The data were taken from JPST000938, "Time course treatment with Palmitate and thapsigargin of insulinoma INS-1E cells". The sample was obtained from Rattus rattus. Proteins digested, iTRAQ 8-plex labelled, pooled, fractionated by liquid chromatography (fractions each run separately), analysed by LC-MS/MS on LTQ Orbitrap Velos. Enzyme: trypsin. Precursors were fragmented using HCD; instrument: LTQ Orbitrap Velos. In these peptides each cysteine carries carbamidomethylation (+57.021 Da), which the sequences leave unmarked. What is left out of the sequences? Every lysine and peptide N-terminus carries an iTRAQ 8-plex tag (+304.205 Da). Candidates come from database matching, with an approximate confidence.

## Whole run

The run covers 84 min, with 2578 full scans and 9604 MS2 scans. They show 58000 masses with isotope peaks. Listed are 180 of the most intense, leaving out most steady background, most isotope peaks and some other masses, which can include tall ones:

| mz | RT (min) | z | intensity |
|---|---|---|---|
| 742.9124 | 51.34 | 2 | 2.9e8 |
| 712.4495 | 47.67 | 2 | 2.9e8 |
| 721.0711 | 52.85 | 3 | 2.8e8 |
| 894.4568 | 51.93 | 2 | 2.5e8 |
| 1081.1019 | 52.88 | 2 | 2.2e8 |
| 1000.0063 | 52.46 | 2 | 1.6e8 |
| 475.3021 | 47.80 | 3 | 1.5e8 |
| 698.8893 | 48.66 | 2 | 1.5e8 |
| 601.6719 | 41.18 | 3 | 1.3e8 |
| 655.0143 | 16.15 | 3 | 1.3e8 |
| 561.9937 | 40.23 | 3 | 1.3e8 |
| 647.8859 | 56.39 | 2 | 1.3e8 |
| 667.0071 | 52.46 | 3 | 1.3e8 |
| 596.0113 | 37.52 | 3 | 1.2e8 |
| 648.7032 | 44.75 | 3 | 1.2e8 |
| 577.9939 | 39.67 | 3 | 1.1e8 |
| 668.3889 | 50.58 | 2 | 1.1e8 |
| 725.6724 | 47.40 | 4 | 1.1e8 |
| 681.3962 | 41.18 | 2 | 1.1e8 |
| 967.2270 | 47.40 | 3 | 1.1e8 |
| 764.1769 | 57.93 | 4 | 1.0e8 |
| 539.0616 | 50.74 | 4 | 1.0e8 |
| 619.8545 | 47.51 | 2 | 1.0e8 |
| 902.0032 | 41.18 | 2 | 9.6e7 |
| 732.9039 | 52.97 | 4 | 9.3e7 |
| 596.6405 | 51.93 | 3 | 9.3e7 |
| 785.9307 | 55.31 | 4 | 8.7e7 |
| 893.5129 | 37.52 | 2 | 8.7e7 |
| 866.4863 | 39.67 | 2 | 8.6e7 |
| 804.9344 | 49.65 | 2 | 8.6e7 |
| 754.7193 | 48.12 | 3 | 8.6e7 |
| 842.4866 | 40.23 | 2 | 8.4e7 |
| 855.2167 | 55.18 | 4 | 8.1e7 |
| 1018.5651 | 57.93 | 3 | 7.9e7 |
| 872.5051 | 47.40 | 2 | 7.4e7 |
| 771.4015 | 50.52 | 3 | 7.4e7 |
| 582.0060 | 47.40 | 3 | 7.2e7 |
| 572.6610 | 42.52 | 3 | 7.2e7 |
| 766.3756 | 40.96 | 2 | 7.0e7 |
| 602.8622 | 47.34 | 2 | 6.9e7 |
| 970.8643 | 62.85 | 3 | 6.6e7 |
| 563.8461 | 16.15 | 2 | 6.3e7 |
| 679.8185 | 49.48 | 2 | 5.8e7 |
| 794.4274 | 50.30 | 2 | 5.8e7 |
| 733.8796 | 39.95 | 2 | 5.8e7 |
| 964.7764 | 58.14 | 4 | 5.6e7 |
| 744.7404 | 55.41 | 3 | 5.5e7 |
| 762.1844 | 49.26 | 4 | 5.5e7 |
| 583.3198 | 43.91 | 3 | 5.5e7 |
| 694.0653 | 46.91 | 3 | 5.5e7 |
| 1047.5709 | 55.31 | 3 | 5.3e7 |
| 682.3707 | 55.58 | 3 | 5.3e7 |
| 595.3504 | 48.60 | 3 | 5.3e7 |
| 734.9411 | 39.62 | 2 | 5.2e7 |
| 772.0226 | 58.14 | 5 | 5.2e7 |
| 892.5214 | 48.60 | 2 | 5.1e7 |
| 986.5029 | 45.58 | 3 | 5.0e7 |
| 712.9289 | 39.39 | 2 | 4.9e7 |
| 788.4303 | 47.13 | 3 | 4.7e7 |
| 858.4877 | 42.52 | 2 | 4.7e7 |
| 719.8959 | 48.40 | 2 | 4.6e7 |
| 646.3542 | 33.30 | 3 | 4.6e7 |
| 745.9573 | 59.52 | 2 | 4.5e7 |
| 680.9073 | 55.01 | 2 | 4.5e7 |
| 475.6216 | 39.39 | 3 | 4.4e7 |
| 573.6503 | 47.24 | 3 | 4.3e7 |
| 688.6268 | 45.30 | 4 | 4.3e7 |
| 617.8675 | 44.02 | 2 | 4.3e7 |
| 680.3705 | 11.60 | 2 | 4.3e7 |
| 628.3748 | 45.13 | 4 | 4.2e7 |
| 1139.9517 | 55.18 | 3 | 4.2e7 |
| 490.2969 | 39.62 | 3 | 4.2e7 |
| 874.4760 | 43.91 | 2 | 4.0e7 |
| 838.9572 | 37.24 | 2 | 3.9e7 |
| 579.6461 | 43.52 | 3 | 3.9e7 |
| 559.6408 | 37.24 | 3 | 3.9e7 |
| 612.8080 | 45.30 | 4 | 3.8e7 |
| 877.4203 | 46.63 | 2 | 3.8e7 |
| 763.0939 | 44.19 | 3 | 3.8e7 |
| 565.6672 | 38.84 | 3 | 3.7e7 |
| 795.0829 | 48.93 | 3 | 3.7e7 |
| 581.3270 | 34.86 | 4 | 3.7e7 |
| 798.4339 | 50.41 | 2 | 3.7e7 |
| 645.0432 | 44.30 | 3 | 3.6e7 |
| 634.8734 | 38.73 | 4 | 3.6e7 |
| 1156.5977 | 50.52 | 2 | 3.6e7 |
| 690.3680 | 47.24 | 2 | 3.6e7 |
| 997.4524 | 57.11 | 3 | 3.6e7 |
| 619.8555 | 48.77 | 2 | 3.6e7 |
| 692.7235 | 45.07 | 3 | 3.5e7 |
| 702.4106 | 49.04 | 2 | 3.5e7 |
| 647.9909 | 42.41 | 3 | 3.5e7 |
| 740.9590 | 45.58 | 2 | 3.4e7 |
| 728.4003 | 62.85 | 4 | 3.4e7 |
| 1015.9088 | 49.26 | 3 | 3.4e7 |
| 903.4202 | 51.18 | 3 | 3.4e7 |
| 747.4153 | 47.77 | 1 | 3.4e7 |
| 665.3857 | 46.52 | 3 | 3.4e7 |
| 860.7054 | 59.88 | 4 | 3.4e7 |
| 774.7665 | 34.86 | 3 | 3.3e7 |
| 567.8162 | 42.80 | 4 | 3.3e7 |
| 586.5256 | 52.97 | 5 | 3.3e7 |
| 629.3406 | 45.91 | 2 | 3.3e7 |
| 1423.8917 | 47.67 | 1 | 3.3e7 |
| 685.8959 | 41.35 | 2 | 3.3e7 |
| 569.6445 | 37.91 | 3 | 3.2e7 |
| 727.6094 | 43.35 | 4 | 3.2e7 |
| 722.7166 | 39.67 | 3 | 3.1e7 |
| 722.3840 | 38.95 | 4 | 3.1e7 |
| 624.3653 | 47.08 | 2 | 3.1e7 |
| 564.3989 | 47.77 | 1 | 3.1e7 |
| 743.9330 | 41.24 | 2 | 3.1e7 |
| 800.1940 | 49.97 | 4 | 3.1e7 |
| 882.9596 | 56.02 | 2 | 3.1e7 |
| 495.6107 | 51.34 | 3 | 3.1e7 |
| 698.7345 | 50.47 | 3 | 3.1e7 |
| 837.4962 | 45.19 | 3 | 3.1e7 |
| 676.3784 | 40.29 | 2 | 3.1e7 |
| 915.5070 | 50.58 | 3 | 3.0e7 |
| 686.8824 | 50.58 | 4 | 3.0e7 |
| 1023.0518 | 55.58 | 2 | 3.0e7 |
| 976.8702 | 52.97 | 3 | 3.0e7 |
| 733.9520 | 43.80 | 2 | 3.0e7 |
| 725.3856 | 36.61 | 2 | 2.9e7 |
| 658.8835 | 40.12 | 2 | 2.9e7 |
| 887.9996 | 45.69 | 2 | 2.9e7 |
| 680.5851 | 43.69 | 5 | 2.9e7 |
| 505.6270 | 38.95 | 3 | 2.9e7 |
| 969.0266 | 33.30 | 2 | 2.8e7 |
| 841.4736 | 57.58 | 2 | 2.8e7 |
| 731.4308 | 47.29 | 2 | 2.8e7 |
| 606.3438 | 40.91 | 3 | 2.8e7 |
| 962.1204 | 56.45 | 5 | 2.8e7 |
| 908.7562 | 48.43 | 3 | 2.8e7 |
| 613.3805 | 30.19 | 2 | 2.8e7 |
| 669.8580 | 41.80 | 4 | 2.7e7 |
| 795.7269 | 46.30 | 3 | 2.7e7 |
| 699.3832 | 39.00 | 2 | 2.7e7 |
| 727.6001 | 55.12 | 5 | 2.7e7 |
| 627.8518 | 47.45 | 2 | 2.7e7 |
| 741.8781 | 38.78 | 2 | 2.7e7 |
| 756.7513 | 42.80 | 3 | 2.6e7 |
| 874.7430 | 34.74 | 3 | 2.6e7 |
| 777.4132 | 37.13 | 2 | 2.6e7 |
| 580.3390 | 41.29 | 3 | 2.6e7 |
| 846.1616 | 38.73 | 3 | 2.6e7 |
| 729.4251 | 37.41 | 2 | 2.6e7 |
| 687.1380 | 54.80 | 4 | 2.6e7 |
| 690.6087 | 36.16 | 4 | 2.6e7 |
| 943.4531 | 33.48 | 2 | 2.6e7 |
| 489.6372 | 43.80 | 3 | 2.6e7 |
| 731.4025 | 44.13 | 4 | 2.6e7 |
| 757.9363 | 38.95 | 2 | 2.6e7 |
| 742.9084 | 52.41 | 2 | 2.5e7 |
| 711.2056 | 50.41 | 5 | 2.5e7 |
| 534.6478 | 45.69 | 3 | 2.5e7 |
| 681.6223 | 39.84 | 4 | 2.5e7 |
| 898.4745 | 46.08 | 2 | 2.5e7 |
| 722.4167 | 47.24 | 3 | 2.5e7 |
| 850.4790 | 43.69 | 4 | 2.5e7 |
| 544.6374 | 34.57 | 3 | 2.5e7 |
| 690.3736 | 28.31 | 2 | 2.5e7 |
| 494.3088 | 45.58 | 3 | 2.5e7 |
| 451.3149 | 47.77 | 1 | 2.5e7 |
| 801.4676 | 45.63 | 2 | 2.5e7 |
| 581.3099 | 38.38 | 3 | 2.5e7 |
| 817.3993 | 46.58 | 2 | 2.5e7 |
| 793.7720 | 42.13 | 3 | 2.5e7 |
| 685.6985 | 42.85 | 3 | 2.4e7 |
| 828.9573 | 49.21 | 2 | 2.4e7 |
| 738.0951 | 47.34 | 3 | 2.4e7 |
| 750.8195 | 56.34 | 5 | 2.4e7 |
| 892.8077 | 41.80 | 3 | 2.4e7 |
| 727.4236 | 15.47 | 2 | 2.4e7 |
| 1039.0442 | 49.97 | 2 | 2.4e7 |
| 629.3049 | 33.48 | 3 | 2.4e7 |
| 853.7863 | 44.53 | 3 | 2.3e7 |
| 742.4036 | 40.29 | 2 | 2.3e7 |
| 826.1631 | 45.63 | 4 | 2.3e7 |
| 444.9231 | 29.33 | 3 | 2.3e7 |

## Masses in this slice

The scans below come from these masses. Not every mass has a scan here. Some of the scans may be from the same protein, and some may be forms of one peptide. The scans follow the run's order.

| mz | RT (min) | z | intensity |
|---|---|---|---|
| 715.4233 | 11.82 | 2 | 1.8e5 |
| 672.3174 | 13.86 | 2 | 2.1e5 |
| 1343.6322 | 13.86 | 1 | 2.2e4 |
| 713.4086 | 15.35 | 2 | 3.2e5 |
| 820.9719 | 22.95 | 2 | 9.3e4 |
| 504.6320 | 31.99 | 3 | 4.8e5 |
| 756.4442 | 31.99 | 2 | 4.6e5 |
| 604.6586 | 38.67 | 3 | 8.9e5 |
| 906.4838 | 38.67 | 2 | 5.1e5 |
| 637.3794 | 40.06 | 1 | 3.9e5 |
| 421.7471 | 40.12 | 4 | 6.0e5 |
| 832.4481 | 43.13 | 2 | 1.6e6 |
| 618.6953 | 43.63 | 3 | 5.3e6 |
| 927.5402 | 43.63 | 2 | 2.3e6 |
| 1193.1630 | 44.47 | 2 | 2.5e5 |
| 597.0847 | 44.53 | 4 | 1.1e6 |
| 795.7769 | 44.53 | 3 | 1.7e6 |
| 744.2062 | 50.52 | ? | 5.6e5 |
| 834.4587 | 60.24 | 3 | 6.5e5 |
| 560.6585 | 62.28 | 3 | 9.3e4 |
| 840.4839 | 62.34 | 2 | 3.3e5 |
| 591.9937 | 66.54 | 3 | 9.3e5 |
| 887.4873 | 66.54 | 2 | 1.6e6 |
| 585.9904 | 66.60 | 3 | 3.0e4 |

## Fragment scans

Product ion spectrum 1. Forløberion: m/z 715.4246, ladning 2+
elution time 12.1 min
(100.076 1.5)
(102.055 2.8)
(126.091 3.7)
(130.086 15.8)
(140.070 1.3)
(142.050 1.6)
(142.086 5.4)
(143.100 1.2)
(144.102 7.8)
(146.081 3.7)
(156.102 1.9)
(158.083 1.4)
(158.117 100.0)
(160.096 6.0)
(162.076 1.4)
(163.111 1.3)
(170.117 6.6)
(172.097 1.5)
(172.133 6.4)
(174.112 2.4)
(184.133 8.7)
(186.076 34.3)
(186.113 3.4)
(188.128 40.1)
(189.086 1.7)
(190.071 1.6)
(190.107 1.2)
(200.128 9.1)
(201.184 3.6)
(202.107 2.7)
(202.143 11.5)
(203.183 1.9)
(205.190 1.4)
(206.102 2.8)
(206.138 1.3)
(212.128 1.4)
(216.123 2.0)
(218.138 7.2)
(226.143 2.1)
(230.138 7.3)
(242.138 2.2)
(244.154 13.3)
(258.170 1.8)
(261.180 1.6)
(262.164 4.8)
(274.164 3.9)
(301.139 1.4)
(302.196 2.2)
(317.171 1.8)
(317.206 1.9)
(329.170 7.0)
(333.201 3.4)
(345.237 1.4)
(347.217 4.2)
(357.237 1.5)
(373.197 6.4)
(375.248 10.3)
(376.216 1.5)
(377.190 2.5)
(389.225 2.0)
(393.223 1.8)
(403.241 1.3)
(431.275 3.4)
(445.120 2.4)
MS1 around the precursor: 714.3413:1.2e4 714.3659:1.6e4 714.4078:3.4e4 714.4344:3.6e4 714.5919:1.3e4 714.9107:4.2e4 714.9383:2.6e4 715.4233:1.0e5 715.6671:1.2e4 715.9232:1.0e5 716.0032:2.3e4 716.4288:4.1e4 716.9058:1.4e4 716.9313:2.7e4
Peak annotations: none made
Interpretation: no reliable match

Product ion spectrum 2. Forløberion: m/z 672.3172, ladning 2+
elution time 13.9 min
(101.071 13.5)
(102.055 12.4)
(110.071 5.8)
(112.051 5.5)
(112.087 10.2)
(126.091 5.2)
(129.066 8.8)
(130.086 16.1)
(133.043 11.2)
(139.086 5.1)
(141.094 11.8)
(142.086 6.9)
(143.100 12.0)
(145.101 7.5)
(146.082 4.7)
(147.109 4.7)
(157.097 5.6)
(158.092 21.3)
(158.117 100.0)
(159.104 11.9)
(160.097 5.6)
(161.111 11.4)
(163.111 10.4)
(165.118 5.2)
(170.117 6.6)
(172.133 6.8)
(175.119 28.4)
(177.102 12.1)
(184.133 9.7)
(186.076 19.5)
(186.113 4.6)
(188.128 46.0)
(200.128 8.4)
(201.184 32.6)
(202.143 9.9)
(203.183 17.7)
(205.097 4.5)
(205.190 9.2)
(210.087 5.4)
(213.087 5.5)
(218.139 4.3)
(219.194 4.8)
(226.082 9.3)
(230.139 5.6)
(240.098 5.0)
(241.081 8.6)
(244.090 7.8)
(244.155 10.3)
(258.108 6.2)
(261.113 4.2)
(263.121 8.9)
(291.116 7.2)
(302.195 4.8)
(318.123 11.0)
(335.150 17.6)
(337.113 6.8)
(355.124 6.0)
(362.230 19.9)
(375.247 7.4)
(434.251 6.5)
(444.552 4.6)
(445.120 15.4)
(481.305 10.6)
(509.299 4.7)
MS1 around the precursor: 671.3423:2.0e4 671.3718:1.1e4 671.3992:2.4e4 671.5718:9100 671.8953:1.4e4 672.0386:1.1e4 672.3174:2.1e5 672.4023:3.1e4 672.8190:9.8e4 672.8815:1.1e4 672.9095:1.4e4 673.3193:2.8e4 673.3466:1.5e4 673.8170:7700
Peak annotations: 175.119 is y1 +R; 335.150 is y2 +C; 362.230 is b1 +G; 509.299 is b2 +F; 158.092 is y1-NH3; 318.123 is y2-NH3; 481.305 is a2; 101.071 is immonium Q; 102.055 is immonium E; 112.087 is immonium R-NH3; 133.043 is immonium C(cam)
Interpretation: GFQENECR (confidence 0.99)

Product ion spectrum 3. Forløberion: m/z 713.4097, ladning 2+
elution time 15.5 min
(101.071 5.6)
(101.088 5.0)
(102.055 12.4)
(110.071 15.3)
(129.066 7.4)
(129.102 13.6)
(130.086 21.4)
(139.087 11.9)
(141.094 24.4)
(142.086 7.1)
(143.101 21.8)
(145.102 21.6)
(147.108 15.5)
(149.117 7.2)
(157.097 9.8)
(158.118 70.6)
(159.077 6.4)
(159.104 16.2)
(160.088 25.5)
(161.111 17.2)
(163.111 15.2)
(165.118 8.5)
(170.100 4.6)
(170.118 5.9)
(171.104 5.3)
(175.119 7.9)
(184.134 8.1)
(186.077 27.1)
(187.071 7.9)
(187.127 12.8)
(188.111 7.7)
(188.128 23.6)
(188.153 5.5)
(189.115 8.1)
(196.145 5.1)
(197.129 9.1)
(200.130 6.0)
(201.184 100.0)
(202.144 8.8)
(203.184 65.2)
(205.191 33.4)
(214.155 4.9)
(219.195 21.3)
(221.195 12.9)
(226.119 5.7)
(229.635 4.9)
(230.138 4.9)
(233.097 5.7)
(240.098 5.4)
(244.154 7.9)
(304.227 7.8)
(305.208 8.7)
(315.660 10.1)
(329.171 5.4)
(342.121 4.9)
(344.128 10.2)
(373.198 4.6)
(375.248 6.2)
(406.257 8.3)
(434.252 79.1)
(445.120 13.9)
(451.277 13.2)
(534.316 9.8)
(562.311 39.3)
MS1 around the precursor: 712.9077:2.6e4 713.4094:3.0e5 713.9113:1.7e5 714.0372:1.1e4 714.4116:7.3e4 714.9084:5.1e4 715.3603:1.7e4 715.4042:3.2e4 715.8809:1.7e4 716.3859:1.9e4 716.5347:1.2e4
Peak annotations: 434.252 is b1 +E; 562.311 is b2 +Q; 406.257 is a1; 534.316 is a2; 101.071 is immonium Q; 102.055 is immonium E; 305.208 is cleaved tag
Interpretation: EQIGENK (confidence 0.30)

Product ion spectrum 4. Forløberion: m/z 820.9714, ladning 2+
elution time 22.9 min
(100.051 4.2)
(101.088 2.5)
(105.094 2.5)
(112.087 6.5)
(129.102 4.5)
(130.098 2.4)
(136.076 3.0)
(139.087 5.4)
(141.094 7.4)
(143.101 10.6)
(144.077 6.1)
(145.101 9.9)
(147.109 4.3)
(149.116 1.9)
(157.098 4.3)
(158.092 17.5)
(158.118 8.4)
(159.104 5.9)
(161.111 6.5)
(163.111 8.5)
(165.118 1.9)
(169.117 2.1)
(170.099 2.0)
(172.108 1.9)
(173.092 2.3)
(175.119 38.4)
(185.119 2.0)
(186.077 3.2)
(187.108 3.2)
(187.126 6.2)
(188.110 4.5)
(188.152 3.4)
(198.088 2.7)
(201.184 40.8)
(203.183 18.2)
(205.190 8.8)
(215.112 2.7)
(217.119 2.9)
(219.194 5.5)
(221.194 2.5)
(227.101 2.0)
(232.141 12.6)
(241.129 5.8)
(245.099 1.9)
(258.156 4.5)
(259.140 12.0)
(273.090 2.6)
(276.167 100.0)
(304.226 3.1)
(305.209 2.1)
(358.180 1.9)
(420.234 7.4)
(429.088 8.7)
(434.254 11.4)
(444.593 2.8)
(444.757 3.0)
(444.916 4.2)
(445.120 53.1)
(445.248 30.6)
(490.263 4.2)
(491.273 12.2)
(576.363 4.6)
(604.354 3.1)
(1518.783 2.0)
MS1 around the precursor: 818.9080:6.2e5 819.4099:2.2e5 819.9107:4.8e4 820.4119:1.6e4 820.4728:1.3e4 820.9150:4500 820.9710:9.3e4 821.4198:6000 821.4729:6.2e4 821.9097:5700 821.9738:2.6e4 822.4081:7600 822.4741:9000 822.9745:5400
Peak annotations: 175.119 is y1 +R; 276.167 is y2 +T; 490.263 is y4 +VD; 434.254 is b1 +E; 491.273 is b2 +G; 604.354 is b3 +L; 158.092 is y1-NH3; 258.156 is y2-H2O; 259.140 is y2-NH3; 112.087 is immonium R-NH3; 305.209 is cleaved tag
Interpretation: EGLKDVDTR (confidence 0.99)

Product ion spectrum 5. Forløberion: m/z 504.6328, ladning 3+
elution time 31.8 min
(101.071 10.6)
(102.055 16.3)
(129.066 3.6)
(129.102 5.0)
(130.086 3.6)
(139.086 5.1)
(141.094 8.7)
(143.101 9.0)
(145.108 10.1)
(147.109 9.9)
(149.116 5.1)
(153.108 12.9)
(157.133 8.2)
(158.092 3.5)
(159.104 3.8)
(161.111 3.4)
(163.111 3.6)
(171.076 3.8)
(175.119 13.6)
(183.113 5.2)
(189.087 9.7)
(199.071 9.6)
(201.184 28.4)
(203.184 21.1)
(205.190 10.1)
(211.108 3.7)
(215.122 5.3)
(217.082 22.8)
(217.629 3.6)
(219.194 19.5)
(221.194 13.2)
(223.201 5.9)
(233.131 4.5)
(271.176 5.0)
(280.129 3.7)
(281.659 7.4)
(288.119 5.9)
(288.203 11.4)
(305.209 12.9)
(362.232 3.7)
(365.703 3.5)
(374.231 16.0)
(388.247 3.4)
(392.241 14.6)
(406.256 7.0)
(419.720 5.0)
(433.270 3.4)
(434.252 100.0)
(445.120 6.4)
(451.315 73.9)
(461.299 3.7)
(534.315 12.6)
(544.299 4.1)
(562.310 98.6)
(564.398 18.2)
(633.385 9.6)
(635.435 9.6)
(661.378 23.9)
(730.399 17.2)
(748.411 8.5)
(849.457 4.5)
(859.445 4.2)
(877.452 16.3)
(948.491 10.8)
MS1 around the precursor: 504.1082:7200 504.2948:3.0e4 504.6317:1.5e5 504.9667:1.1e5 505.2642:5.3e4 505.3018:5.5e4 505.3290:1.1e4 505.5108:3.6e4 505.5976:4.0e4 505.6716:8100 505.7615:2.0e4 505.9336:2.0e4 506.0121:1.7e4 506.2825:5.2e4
Peak annotations: 451.315 is y1 +K; 564.398 is y2 +I; 635.435 is y3 +A; 434.252 is b1 +E; 562.310 is b2 +Q; 661.378 is b3 +V; 748.411 is b4 +S; 877.452 is b5 +E; 948.491 is b6 +A; 374.231 is y4-NH3++; 544.299 is b2-H2O; 730.399 is b4-H2O; 859.445 is b5-H2O; 406.256 is a1; 534.315 is a2; 633.385 is a3; 849.457 is a5; 189.087 is internal SE-CO; 199.071 is internal SE-H2O; 217.082 is internal SE; 288.119 is internal SEA; 101.071 is immonium Q; 102.055 is immonium E; 305.209 is cleaved tag
Interpretation: EQVSEAIK (confidence 0.90); alternatively EQVSEALK (confidence 0.05)

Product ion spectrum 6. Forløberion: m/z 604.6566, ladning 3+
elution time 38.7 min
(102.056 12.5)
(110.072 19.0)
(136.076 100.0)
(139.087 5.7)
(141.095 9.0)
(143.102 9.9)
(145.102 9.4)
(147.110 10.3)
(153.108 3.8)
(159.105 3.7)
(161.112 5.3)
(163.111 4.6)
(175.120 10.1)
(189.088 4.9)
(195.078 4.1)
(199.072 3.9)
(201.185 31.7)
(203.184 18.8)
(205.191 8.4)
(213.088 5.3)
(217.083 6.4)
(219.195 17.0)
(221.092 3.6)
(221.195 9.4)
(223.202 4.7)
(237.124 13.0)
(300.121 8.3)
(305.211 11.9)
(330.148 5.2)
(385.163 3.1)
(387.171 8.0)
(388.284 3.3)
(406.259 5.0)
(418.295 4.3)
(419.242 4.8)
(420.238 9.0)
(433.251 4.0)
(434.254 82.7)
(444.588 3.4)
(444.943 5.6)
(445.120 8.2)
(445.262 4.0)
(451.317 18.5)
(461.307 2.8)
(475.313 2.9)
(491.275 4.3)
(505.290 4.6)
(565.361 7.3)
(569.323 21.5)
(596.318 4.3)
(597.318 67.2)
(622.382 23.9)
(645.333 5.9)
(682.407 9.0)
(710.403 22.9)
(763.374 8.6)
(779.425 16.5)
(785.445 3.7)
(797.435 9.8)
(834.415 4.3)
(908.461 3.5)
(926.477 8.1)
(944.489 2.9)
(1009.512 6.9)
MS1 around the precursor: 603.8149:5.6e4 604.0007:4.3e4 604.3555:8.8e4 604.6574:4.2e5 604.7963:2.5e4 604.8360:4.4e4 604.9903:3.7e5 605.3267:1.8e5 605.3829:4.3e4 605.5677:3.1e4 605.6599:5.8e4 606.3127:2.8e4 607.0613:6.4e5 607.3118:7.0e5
Peak annotations: 451.317 is y1 +K; 565.361 is y2 +N; 622.382 is y3 +G; 785.445 is y4 +Y; 434.254 is b1 +E; 597.318 is b2 +Y; 710.403 is b3 +L; 797.435 is b4 +S; 926.477 is b5 +E; 779.425 is b4-H2O; 908.461 is b5-H2O; 1009.512 is b6-H2O; 406.259 is a1; 569.323 is a2; 682.407 is a3; 189.088 is internal SE-CO; 199.072 is internal SE-H2O; 217.083 is internal SE; 221.092 is internal YG; 102.056 is immonium E; 136.076 is immonium Y; 305.211 is cleaved tag
Interpretation: EYLSETYGNK (confidence 0.99)

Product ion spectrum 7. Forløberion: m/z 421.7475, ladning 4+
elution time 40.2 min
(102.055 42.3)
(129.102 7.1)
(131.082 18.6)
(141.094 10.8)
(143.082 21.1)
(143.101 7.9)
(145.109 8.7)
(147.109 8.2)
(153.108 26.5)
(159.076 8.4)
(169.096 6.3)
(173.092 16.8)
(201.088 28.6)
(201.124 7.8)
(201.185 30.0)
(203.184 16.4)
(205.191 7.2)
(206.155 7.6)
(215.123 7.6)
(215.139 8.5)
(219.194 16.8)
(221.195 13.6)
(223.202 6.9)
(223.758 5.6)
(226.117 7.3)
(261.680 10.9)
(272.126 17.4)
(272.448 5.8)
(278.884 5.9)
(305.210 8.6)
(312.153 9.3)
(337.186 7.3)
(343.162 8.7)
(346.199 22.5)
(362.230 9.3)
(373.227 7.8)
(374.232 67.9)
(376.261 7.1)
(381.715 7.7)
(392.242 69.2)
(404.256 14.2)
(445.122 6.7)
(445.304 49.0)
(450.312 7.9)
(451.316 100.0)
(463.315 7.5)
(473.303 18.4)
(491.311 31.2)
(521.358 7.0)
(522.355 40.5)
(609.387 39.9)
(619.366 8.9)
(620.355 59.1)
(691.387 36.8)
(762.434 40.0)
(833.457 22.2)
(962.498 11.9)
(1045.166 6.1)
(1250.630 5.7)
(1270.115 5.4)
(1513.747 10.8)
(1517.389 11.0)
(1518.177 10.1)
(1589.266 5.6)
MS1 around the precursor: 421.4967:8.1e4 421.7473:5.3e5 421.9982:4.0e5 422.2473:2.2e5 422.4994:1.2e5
Peak annotations: 451.316 is y1 +K; 522.355 is y2 +A; 261.680 is y2++; 609.387 is y3 +S; 392.242 is b1 +S; 491.311 is b2 +V; 620.355 is b3 +E; 691.387 is b4 +A; 762.434 is b5 +A; 833.457 is b6 +A; 962.498 is b7 +E; 473.303 is b2-H2O; 463.315 is a2; 131.082 is internal SA-CO; 143.082 is internal AA; 159.076 is internal SA; 173.092 is internal EA-CO; 201.088 is internal EA; 201.124 is internal LS; 272.126 is internal EAA; 343.162 is internal EAAA; 102.055 is immonium E; 305.210 is cleaved tag
Interpretation: SVEAAAELSAK (confidence 0.99)

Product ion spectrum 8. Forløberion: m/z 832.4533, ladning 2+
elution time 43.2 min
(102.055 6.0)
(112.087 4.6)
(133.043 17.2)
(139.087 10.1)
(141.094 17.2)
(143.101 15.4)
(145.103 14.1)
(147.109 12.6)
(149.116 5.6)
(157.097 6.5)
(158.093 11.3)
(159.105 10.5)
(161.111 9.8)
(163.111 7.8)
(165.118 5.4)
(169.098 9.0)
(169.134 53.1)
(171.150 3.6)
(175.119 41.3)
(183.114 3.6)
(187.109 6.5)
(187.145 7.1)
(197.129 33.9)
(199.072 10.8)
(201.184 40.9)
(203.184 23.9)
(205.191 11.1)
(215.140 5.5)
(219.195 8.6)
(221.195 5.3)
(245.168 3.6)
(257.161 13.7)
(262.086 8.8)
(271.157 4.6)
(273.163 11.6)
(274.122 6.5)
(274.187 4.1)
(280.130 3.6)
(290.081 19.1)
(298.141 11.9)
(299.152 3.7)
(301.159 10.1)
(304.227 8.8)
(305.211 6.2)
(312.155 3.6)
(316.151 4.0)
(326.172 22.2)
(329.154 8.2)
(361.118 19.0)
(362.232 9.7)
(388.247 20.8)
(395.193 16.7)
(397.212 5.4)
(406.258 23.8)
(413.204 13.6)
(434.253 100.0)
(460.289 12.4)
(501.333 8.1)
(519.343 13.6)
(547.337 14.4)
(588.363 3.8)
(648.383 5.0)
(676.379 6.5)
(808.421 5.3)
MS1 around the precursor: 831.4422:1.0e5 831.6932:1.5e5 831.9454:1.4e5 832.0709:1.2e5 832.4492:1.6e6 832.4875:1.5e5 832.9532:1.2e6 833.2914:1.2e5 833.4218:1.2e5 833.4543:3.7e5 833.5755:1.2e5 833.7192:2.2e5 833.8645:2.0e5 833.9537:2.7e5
Peak annotations: 175.119 is y1 +R; 274.187 is y2 +V; 460.289 is y4 +SV; 406.258 is b1 +T; 519.343 is b2 +L; 808.421 is b4 +CE; 158.093 is y1-NH3; 257.161 is y2-NH3; 501.333 is b2-H2O; 102.055 is immonium E; 112.087 is immonium R-NH3; 133.043 is immonium C(cam); 305.211 is cleaved tag
Interpretation: TLCEAPVESVVR (confidence 0.99)

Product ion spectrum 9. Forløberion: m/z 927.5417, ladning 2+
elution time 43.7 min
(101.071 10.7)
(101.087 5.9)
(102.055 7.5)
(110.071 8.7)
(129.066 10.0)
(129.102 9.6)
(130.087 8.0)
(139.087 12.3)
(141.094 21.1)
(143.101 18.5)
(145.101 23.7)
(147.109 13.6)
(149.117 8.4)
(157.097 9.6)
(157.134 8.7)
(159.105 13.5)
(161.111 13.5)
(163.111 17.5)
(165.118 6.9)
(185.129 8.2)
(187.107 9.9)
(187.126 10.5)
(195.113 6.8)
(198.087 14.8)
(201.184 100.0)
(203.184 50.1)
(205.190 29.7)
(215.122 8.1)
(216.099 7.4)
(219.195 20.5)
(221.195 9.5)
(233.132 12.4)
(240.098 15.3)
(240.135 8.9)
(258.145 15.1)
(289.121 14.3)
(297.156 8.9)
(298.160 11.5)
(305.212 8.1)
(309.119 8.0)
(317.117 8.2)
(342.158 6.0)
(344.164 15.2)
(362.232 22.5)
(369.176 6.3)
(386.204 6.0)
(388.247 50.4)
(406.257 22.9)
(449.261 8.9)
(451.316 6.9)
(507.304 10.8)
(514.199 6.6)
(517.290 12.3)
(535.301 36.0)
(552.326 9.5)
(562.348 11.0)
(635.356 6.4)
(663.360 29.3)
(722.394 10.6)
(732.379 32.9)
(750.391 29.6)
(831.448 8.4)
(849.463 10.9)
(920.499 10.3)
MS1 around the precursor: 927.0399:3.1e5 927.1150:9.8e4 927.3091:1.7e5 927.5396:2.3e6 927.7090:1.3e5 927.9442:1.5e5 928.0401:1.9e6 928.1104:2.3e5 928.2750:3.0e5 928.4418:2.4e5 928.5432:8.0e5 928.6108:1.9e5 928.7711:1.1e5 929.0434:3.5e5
Peak annotations: 451.316 is y1 +K; 406.257 is b1 +T; 535.301 is b2 +E; 663.360 is b3 +Q; 750.391 is b4 +S; 849.463 is b5 +V; 920.499 is b6 +A; 562.348 is y2-NH3; 517.290 is b2-H2O; 732.379 is b4-H2O; 831.448 is b5-H2O; 507.304 is a2; 722.394 is a4; 240.135 is internal SVA-H2O; 258.145 is internal SVA; 386.204 is internal QSVA; 101.071 is immonium Q; 102.055 is immonium E; 305.212 is cleaved tag
Interpretation: TEQSVALLEQK (confidence 0.99)

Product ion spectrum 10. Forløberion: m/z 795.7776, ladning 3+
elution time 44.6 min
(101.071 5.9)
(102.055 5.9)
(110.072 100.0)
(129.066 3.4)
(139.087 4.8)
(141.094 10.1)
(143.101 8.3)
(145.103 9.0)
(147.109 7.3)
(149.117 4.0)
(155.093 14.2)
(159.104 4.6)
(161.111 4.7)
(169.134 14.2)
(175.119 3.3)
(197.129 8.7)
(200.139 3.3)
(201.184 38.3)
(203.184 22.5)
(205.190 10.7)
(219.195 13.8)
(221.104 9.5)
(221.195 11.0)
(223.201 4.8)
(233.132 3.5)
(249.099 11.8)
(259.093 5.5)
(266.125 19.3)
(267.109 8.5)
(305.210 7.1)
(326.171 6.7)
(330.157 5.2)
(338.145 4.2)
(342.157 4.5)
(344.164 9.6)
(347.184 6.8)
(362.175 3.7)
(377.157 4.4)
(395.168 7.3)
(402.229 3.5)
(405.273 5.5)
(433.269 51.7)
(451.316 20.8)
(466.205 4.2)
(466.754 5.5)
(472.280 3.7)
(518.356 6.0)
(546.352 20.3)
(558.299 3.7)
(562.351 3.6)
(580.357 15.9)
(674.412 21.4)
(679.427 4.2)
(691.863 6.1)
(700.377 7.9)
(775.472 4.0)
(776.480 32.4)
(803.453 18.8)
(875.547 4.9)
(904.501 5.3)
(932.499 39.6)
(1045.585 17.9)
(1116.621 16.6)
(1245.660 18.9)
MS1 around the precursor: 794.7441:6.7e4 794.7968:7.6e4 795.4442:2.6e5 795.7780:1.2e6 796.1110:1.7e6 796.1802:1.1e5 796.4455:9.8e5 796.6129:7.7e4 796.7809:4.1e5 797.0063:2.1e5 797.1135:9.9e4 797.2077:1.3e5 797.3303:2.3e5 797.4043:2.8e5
Peak annotations: 451.316 is y1 +K; 580.357 is y2 +E; 679.427 is y3 +V; 776.480 is y4 +P; 875.547 is y5 +V; 433.269 is b1 +Q; 546.352 is b2 +L; 674.412 is b3 +Q; 803.453 is b4 +E; 932.499 is b5 +E; 1045.585 is b6 +L; 1116.621 is b7 +A; 1245.660 is b8 +E; 691.863 is b9++ +H; 562.351 is y2-H2O; 405.273 is a1; 518.356 is a2; 904.501 is a5; 169.134 is internal VP-CO; 197.129 is internal VP; 249.099 is internal EH-H2O; 259.093 is internal EE; 266.125 is internal HQ; 267.109 is internal EH; 326.171 is internal PVE; 338.145 is internal AEH; 377.157 is internal EHQ-H2O; 395.168 is internal EHQ; 466.205 is internal AEHQ; 101.071 is immonium Q; 102.055 is immonium E; 110.072 is immonium H; 305.210 is cleaved tag
Interpretation: QLQEELAEHQVPVEK (confidence 0.99)

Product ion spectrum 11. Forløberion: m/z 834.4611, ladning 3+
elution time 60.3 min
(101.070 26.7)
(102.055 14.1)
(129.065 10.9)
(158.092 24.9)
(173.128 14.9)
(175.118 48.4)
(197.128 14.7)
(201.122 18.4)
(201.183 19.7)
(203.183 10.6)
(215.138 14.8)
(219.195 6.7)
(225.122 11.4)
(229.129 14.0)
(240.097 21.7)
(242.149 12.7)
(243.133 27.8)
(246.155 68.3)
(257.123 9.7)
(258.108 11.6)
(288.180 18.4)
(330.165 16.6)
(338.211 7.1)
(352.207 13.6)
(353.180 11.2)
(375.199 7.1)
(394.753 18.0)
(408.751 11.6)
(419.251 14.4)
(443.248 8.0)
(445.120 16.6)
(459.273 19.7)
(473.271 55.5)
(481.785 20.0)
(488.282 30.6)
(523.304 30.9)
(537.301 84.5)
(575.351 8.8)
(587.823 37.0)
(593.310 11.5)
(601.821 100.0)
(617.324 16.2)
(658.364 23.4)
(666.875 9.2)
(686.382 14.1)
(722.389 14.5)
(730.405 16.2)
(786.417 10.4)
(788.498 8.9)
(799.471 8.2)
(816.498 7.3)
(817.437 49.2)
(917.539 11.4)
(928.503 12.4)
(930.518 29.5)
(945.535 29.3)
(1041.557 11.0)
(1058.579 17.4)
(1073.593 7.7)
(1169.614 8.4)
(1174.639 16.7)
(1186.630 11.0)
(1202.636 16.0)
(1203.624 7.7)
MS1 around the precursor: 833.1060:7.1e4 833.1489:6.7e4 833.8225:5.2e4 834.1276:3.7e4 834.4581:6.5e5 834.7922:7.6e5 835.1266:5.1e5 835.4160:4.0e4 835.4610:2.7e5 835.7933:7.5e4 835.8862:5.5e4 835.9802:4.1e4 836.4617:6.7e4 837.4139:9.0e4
Peak annotations: 175.118 is y1 +R; 246.155 is y2 +A; 375.199 is y3 +E; 488.282 is y4 +L; 617.324 is y5 +E; 730.405 is y6 +L; 817.437 is y7 +S; 930.518 is y8 +L; 1058.579 is y9 +Q; 1186.630 is y10 +Q; 419.251 is b1 +N; 575.351 is b2 +R; 288.180 is b2++; 352.207 is b3++ +Q; 816.498 is b4 +L; 408.751 is b4++; 945.535 is b5 +E; 473.271 is b5++; 1073.593 is b6 +Q; 537.301 is b6++; 1202.636 is b7 +E; 601.821 is b7++; 658.364 is b8++ +L; 722.389 is b9++ +Q; 786.417 is b10++ +Q; 158.092 is y1-NH3; 229.129 is y2-NH3; 1041.557 is y9-NH3; 1169.614 is y10-NH3; 686.382 is b3-NH3; 799.471 is b4-NH3; 928.503 is b5-NH3; 593.310 is b7-NH3++; 788.498 is a4; 917.539 is a5; 1174.639 is a7; 173.128 is internal LS-CO; 201.122 is internal LS; 215.138 is internal LE-CO; 225.122 is internal LE-H2O; 240.097 is internal EQ-H2O; 242.149 is internal QL; 243.133 is internal LE; 257.123 is internal QQ; 258.108 is internal EQ; 330.165 is internal SLE; 443.248 is internal LSLE; 101.070 is immonium Q; 102.055 is immonium E; 1203.624 is b7 13C
Interpretation: NRQLEQELQQLSLELEAR (confidence 0.99)

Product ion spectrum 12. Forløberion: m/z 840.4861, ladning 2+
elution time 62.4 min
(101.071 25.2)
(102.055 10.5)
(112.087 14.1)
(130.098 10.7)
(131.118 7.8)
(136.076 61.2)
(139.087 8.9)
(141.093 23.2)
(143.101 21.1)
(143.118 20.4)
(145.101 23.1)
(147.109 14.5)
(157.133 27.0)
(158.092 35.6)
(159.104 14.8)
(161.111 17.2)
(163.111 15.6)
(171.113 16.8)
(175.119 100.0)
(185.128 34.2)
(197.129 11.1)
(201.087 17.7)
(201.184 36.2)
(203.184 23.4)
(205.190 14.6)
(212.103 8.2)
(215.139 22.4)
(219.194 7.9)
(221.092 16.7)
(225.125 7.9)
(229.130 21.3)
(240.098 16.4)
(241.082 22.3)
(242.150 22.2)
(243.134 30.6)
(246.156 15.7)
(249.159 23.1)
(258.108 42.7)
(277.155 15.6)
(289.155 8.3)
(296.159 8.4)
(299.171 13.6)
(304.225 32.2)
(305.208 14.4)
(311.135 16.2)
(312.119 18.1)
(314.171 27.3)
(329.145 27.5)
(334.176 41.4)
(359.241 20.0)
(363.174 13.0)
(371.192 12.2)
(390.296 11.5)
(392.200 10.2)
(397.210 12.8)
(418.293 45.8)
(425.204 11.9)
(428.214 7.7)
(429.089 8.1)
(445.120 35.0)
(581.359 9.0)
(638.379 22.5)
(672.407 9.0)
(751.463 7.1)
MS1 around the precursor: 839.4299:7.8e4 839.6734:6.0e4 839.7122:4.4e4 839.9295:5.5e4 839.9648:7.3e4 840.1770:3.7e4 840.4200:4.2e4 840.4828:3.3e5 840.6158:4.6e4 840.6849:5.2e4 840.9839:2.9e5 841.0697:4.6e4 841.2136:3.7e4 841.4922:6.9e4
Peak annotations: 175.119 is y1 +R; 246.156 is y2 +A; 359.241 is y3 +I; 672.407 is y6 +ALE; 418.293 is b1 +L; 581.359 is b2 +Y; 638.379 is b3 +G; 751.463 is b4 +L; 158.092 is y1-NH3; 229.130 is y2-NH3; 390.296 is a1; 296.159 is internal EAL-H2O; 299.171 is internal GLQ; 311.135 is internal QEA-H2O; 314.171 is internal EAL; 329.145 is internal QEA; 334.176 is internal YGL; 371.192 is internal LQE; 428.214 is internal GLQE; 101.071 is immonium Q; 102.055 is immonium E; 112.087 is immonium R-NH3; 136.076 is immonium Y; 305.208 is cleaved tag
Interpretation: LYGLQEALEIAR (confidence 0.99)

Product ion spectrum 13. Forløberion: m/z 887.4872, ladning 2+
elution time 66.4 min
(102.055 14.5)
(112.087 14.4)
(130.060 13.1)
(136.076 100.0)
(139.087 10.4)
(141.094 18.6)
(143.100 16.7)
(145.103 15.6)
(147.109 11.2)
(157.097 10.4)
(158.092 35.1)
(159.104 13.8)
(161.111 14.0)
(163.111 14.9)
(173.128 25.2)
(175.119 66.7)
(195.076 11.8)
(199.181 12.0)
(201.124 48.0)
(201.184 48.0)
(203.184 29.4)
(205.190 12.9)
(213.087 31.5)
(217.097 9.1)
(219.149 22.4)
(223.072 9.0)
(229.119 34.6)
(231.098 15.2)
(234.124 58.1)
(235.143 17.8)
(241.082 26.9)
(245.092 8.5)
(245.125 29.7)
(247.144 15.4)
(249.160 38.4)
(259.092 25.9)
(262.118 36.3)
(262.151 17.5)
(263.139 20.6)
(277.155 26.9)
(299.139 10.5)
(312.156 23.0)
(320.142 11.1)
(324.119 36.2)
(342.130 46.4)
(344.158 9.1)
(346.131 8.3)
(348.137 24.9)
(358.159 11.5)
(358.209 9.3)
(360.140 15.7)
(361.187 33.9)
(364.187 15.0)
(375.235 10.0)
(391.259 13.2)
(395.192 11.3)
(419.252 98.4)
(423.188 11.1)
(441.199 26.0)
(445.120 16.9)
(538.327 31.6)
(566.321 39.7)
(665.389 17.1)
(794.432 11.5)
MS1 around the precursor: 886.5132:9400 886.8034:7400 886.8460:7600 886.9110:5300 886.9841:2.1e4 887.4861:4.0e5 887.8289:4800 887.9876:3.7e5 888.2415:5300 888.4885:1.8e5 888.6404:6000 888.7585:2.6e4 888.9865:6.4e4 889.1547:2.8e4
Peak annotations: 175.119 is y1 +R; 262.151 is y2 +S; 375.235 is y3 +L; 419.252 is b1 +N; 566.321 is b2 +F; 665.389 is b3 +V; 794.432 is b4 +E; 158.092 is y1-NH3; 245.125 is y2-NH3; 358.209 is y3-NH3; 391.259 is a1; 538.327 is a2; 342.130 is internal EET-H2O; 358.159 is internal VEE; 360.140 is internal EET; 364.187 is internal TVY; 102.055 is immonium E; 112.087 is immonium R-NH3; 136.076 is immonium Y
Interpretation: NFVEETVYLLSR (confidence 0.99)

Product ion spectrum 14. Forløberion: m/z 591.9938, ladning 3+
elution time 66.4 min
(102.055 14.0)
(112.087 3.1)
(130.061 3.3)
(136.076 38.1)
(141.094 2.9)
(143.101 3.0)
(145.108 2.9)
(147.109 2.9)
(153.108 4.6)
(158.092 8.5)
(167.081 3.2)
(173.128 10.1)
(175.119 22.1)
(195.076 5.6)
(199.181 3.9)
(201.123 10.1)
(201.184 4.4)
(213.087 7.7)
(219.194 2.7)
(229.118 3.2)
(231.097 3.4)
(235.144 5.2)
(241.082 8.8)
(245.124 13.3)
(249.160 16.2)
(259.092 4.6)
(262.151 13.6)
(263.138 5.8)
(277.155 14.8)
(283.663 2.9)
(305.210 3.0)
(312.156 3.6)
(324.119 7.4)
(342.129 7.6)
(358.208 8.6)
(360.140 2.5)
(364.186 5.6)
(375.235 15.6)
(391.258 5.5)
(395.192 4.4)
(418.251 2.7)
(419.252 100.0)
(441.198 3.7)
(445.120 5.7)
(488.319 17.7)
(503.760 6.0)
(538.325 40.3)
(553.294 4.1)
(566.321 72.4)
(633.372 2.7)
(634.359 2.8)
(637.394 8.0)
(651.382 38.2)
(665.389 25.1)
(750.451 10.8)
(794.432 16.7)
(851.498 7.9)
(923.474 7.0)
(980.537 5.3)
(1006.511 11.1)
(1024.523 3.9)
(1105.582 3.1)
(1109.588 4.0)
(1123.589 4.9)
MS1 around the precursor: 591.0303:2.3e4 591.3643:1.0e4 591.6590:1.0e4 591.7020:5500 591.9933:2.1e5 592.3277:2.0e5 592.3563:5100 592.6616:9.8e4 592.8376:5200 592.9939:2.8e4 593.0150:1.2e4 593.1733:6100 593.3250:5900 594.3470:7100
Same neutral mass as scan 13, in a different charge state and at about the same time. Shared peaks include scan 13's b1, b2, b3, b4, y1, y2 and y3.
Peak annotations: 175.119 is y1 +R; 262.151 is y2 +S; 375.235 is y3 +L; 488.319 is y4 +L; 651.382 is y5 +Y; 750.451 is y6 +V; 851.498 is y7 +T; 980.537 is y8 +E; 1109.588 is y9 +E; 419.252 is b1 +N; 566.321 is b2 +F; 665.389 is b3 +V; 794.432 is b4 +E; 923.474 is b5 +E; 1024.523 is b6 +T; 1123.589 is b7 +V; 158.092 is y1-NH3; 245.124 is y2-NH3; 358.208 is y3-NH3; 633.372 is y5-H2O; 634.359 is y5-NH3; 1006.511 is b6-H2O; 1105.582 is b7-H2O; 391.258 is a1; 538.325 is a2; 637.394 is a3; 173.128 is internal TV-CO; 201.123 is internal TV; 213.087 is internal ET-H2O; 229.118 is internal VE; 231.097 is internal ET; 235.144 is internal VY-CO; 241.082 is internal EE-H2O; 249.160 is internal YL-CO; 259.092 is internal EE; 263.138 is internal VY; 277.155 is internal YL; 342.129 is internal EET-H2O; 360.140 is internal EET; 364.186 is internal TVY; 102.055 is immonium E; 112.087 is immonium R-NH3; 136.076 is immonium Y; 305.210 is cleaved tag
Interpretation: NFVEETVYLLSR (confidence 0.99)

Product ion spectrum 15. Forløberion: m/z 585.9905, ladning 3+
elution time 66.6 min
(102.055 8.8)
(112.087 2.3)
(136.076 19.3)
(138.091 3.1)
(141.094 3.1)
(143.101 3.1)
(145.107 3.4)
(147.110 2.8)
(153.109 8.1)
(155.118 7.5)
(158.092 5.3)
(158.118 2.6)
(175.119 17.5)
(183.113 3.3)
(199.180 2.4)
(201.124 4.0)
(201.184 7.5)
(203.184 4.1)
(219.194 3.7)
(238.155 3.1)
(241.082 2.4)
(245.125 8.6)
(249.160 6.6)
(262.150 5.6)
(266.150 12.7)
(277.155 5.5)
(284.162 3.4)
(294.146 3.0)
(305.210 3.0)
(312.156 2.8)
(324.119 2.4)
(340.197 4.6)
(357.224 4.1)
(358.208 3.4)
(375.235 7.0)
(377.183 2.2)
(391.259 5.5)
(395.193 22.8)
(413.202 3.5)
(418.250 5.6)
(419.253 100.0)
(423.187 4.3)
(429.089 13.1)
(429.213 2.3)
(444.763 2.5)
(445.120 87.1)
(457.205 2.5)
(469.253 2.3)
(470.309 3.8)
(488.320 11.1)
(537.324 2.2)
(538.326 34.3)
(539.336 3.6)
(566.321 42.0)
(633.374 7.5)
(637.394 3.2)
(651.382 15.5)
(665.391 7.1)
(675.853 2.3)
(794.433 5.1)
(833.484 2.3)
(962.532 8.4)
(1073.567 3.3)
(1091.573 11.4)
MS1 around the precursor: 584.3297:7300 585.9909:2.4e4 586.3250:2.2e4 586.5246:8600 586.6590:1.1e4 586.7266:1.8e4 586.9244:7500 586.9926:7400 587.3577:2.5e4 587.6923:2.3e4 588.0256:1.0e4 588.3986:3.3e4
Relative to scan 14, this peptide measures about 18.01 Da lighter. The peaks in common include that scan's b2, b3, b4, y1, y2, y3, y4 and y5. Moved by the same mass: scan 14's y7 to 833.484, y8 to 962.532, y9 to 1091.573.
Peak annotations: 175.119 is y1 +R; 262.150 is y2 +S; 375.235 is y3 +L; 488.320 is y4 +L; 651.382 is y5 +Y; 833.484 is y7 +T(-h2o)V; 962.532 is y8 +E; 1091.573 is y9 +E; 419.253 is b1 +N; 566.321 is b2 +F; 665.391 is b3 +V; 794.433 is b4 +E; 158.092 is y1-NH3; 245.125 is y2-NH3; 357.224 is y3-H2O; 358.208 is y3-NH3; 470.309 is y4-H2O; 633.374 is y5-H2O; 1073.567 is y9-H2O; 391.259 is a1; 538.326 is a2; 637.394 is a3; 155.118 is internal T(-h2o)V-CO; 183.113 is internal T(-h2o)V; 201.124 is internal LS; 249.160 is internal YL-CO; 277.155 is internal YL; 294.146 is internal ET(-h2o)V-H2O; 312.156 is internal ET(-h2o)V; 102.055 is immonium E; 112.087 is immonium R-NH3; 136.076 is immonium Y; 305.210 is cleaved tag; 539.336 is a2 13C
Interpretation: NFVEET(-h2o)VYLLSR (confidence 0.80); alternatively NFVEE(-h2o)TVYLLSR (confidence 0.05)

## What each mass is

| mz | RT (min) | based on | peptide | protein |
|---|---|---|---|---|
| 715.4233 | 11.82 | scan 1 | unassigned | - |
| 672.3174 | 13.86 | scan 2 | GFQENECR | Vps41 |
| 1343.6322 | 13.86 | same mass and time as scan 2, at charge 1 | GFQENECR | Vps41 |
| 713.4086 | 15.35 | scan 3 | EQIGENK (only a guess) | Macf1, if the peptide is right |
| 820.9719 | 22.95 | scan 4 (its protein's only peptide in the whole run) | EGLKDVDTR | Abcb7 (rests on one peptide) |
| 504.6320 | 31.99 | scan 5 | EQVSEAIK | Macf1 (or a close relative) |
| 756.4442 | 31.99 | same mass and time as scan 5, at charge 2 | EQVSEAIK | Macf1 (or a close relative) |
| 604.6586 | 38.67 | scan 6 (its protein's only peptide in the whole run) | EYLSETYGNK | Tfeb (rests on one peptide) |
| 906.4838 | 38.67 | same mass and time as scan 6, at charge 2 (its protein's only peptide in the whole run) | EYLSETYGNK | Tfeb (rests on one peptide) |
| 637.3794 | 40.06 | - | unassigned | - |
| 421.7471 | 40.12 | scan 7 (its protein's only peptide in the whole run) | SVEAAAELSAK | Ptms (rests on one peptide) |
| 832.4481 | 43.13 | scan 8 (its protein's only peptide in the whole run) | TLCEAPVESVVR | Dars2 (rests on one peptide) |
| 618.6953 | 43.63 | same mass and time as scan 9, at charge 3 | TEQSVALLEQK | Macf1 |
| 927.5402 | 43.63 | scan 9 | TEQSVALLEQK | Macf1 |
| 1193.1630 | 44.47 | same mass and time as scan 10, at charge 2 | QLQEELAEHQVPVEK | Macf1 |
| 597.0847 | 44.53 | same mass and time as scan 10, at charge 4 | QLQEELAEHQVPVEK | Macf1 |
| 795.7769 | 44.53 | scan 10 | QLQEELAEHQVPVEK | Macf1 |
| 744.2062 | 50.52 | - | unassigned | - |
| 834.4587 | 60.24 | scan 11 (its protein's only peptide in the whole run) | NRQLEQELQQLSLELEAR | Lzts2 (rests on one peptide) |
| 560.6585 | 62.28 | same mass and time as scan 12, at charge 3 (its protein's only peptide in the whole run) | LYGLQEALEIAR | Tcf20 (rests on one peptide) |
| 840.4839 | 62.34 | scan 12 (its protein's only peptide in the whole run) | LYGLQEALEIAR | Tcf20 (rests on one peptide) |
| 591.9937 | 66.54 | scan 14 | NFVEETVYLLSR | Vps41 |
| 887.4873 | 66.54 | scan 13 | NFVEETVYLLSR | Vps41 |
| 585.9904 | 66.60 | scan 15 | NFVEET(-h2o)VYLLSR (site uncertain) | Vps41 |

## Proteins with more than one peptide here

- Scans 2, 13, 14 and 15: 2 peptides of Vacuolar protein sorting-associated protein 41 homolog (Vps41, A0A8I5ZWM9, Rattus norvegicus). These scans cover residues 342-349 and 667-678 of its 870 residues.
- Scans 5, 9 and 10: 3 peptides of Microtubule-actin cross-linking factor 1 (Macf1, D3ZHV2, Rattus norvegicus). These scans cover residues 1479-1486, 1979-1993 and 4454-4464 of its 5430 residues. 1 of the peptides could also come from a close relative. Scan 3 may belong here too.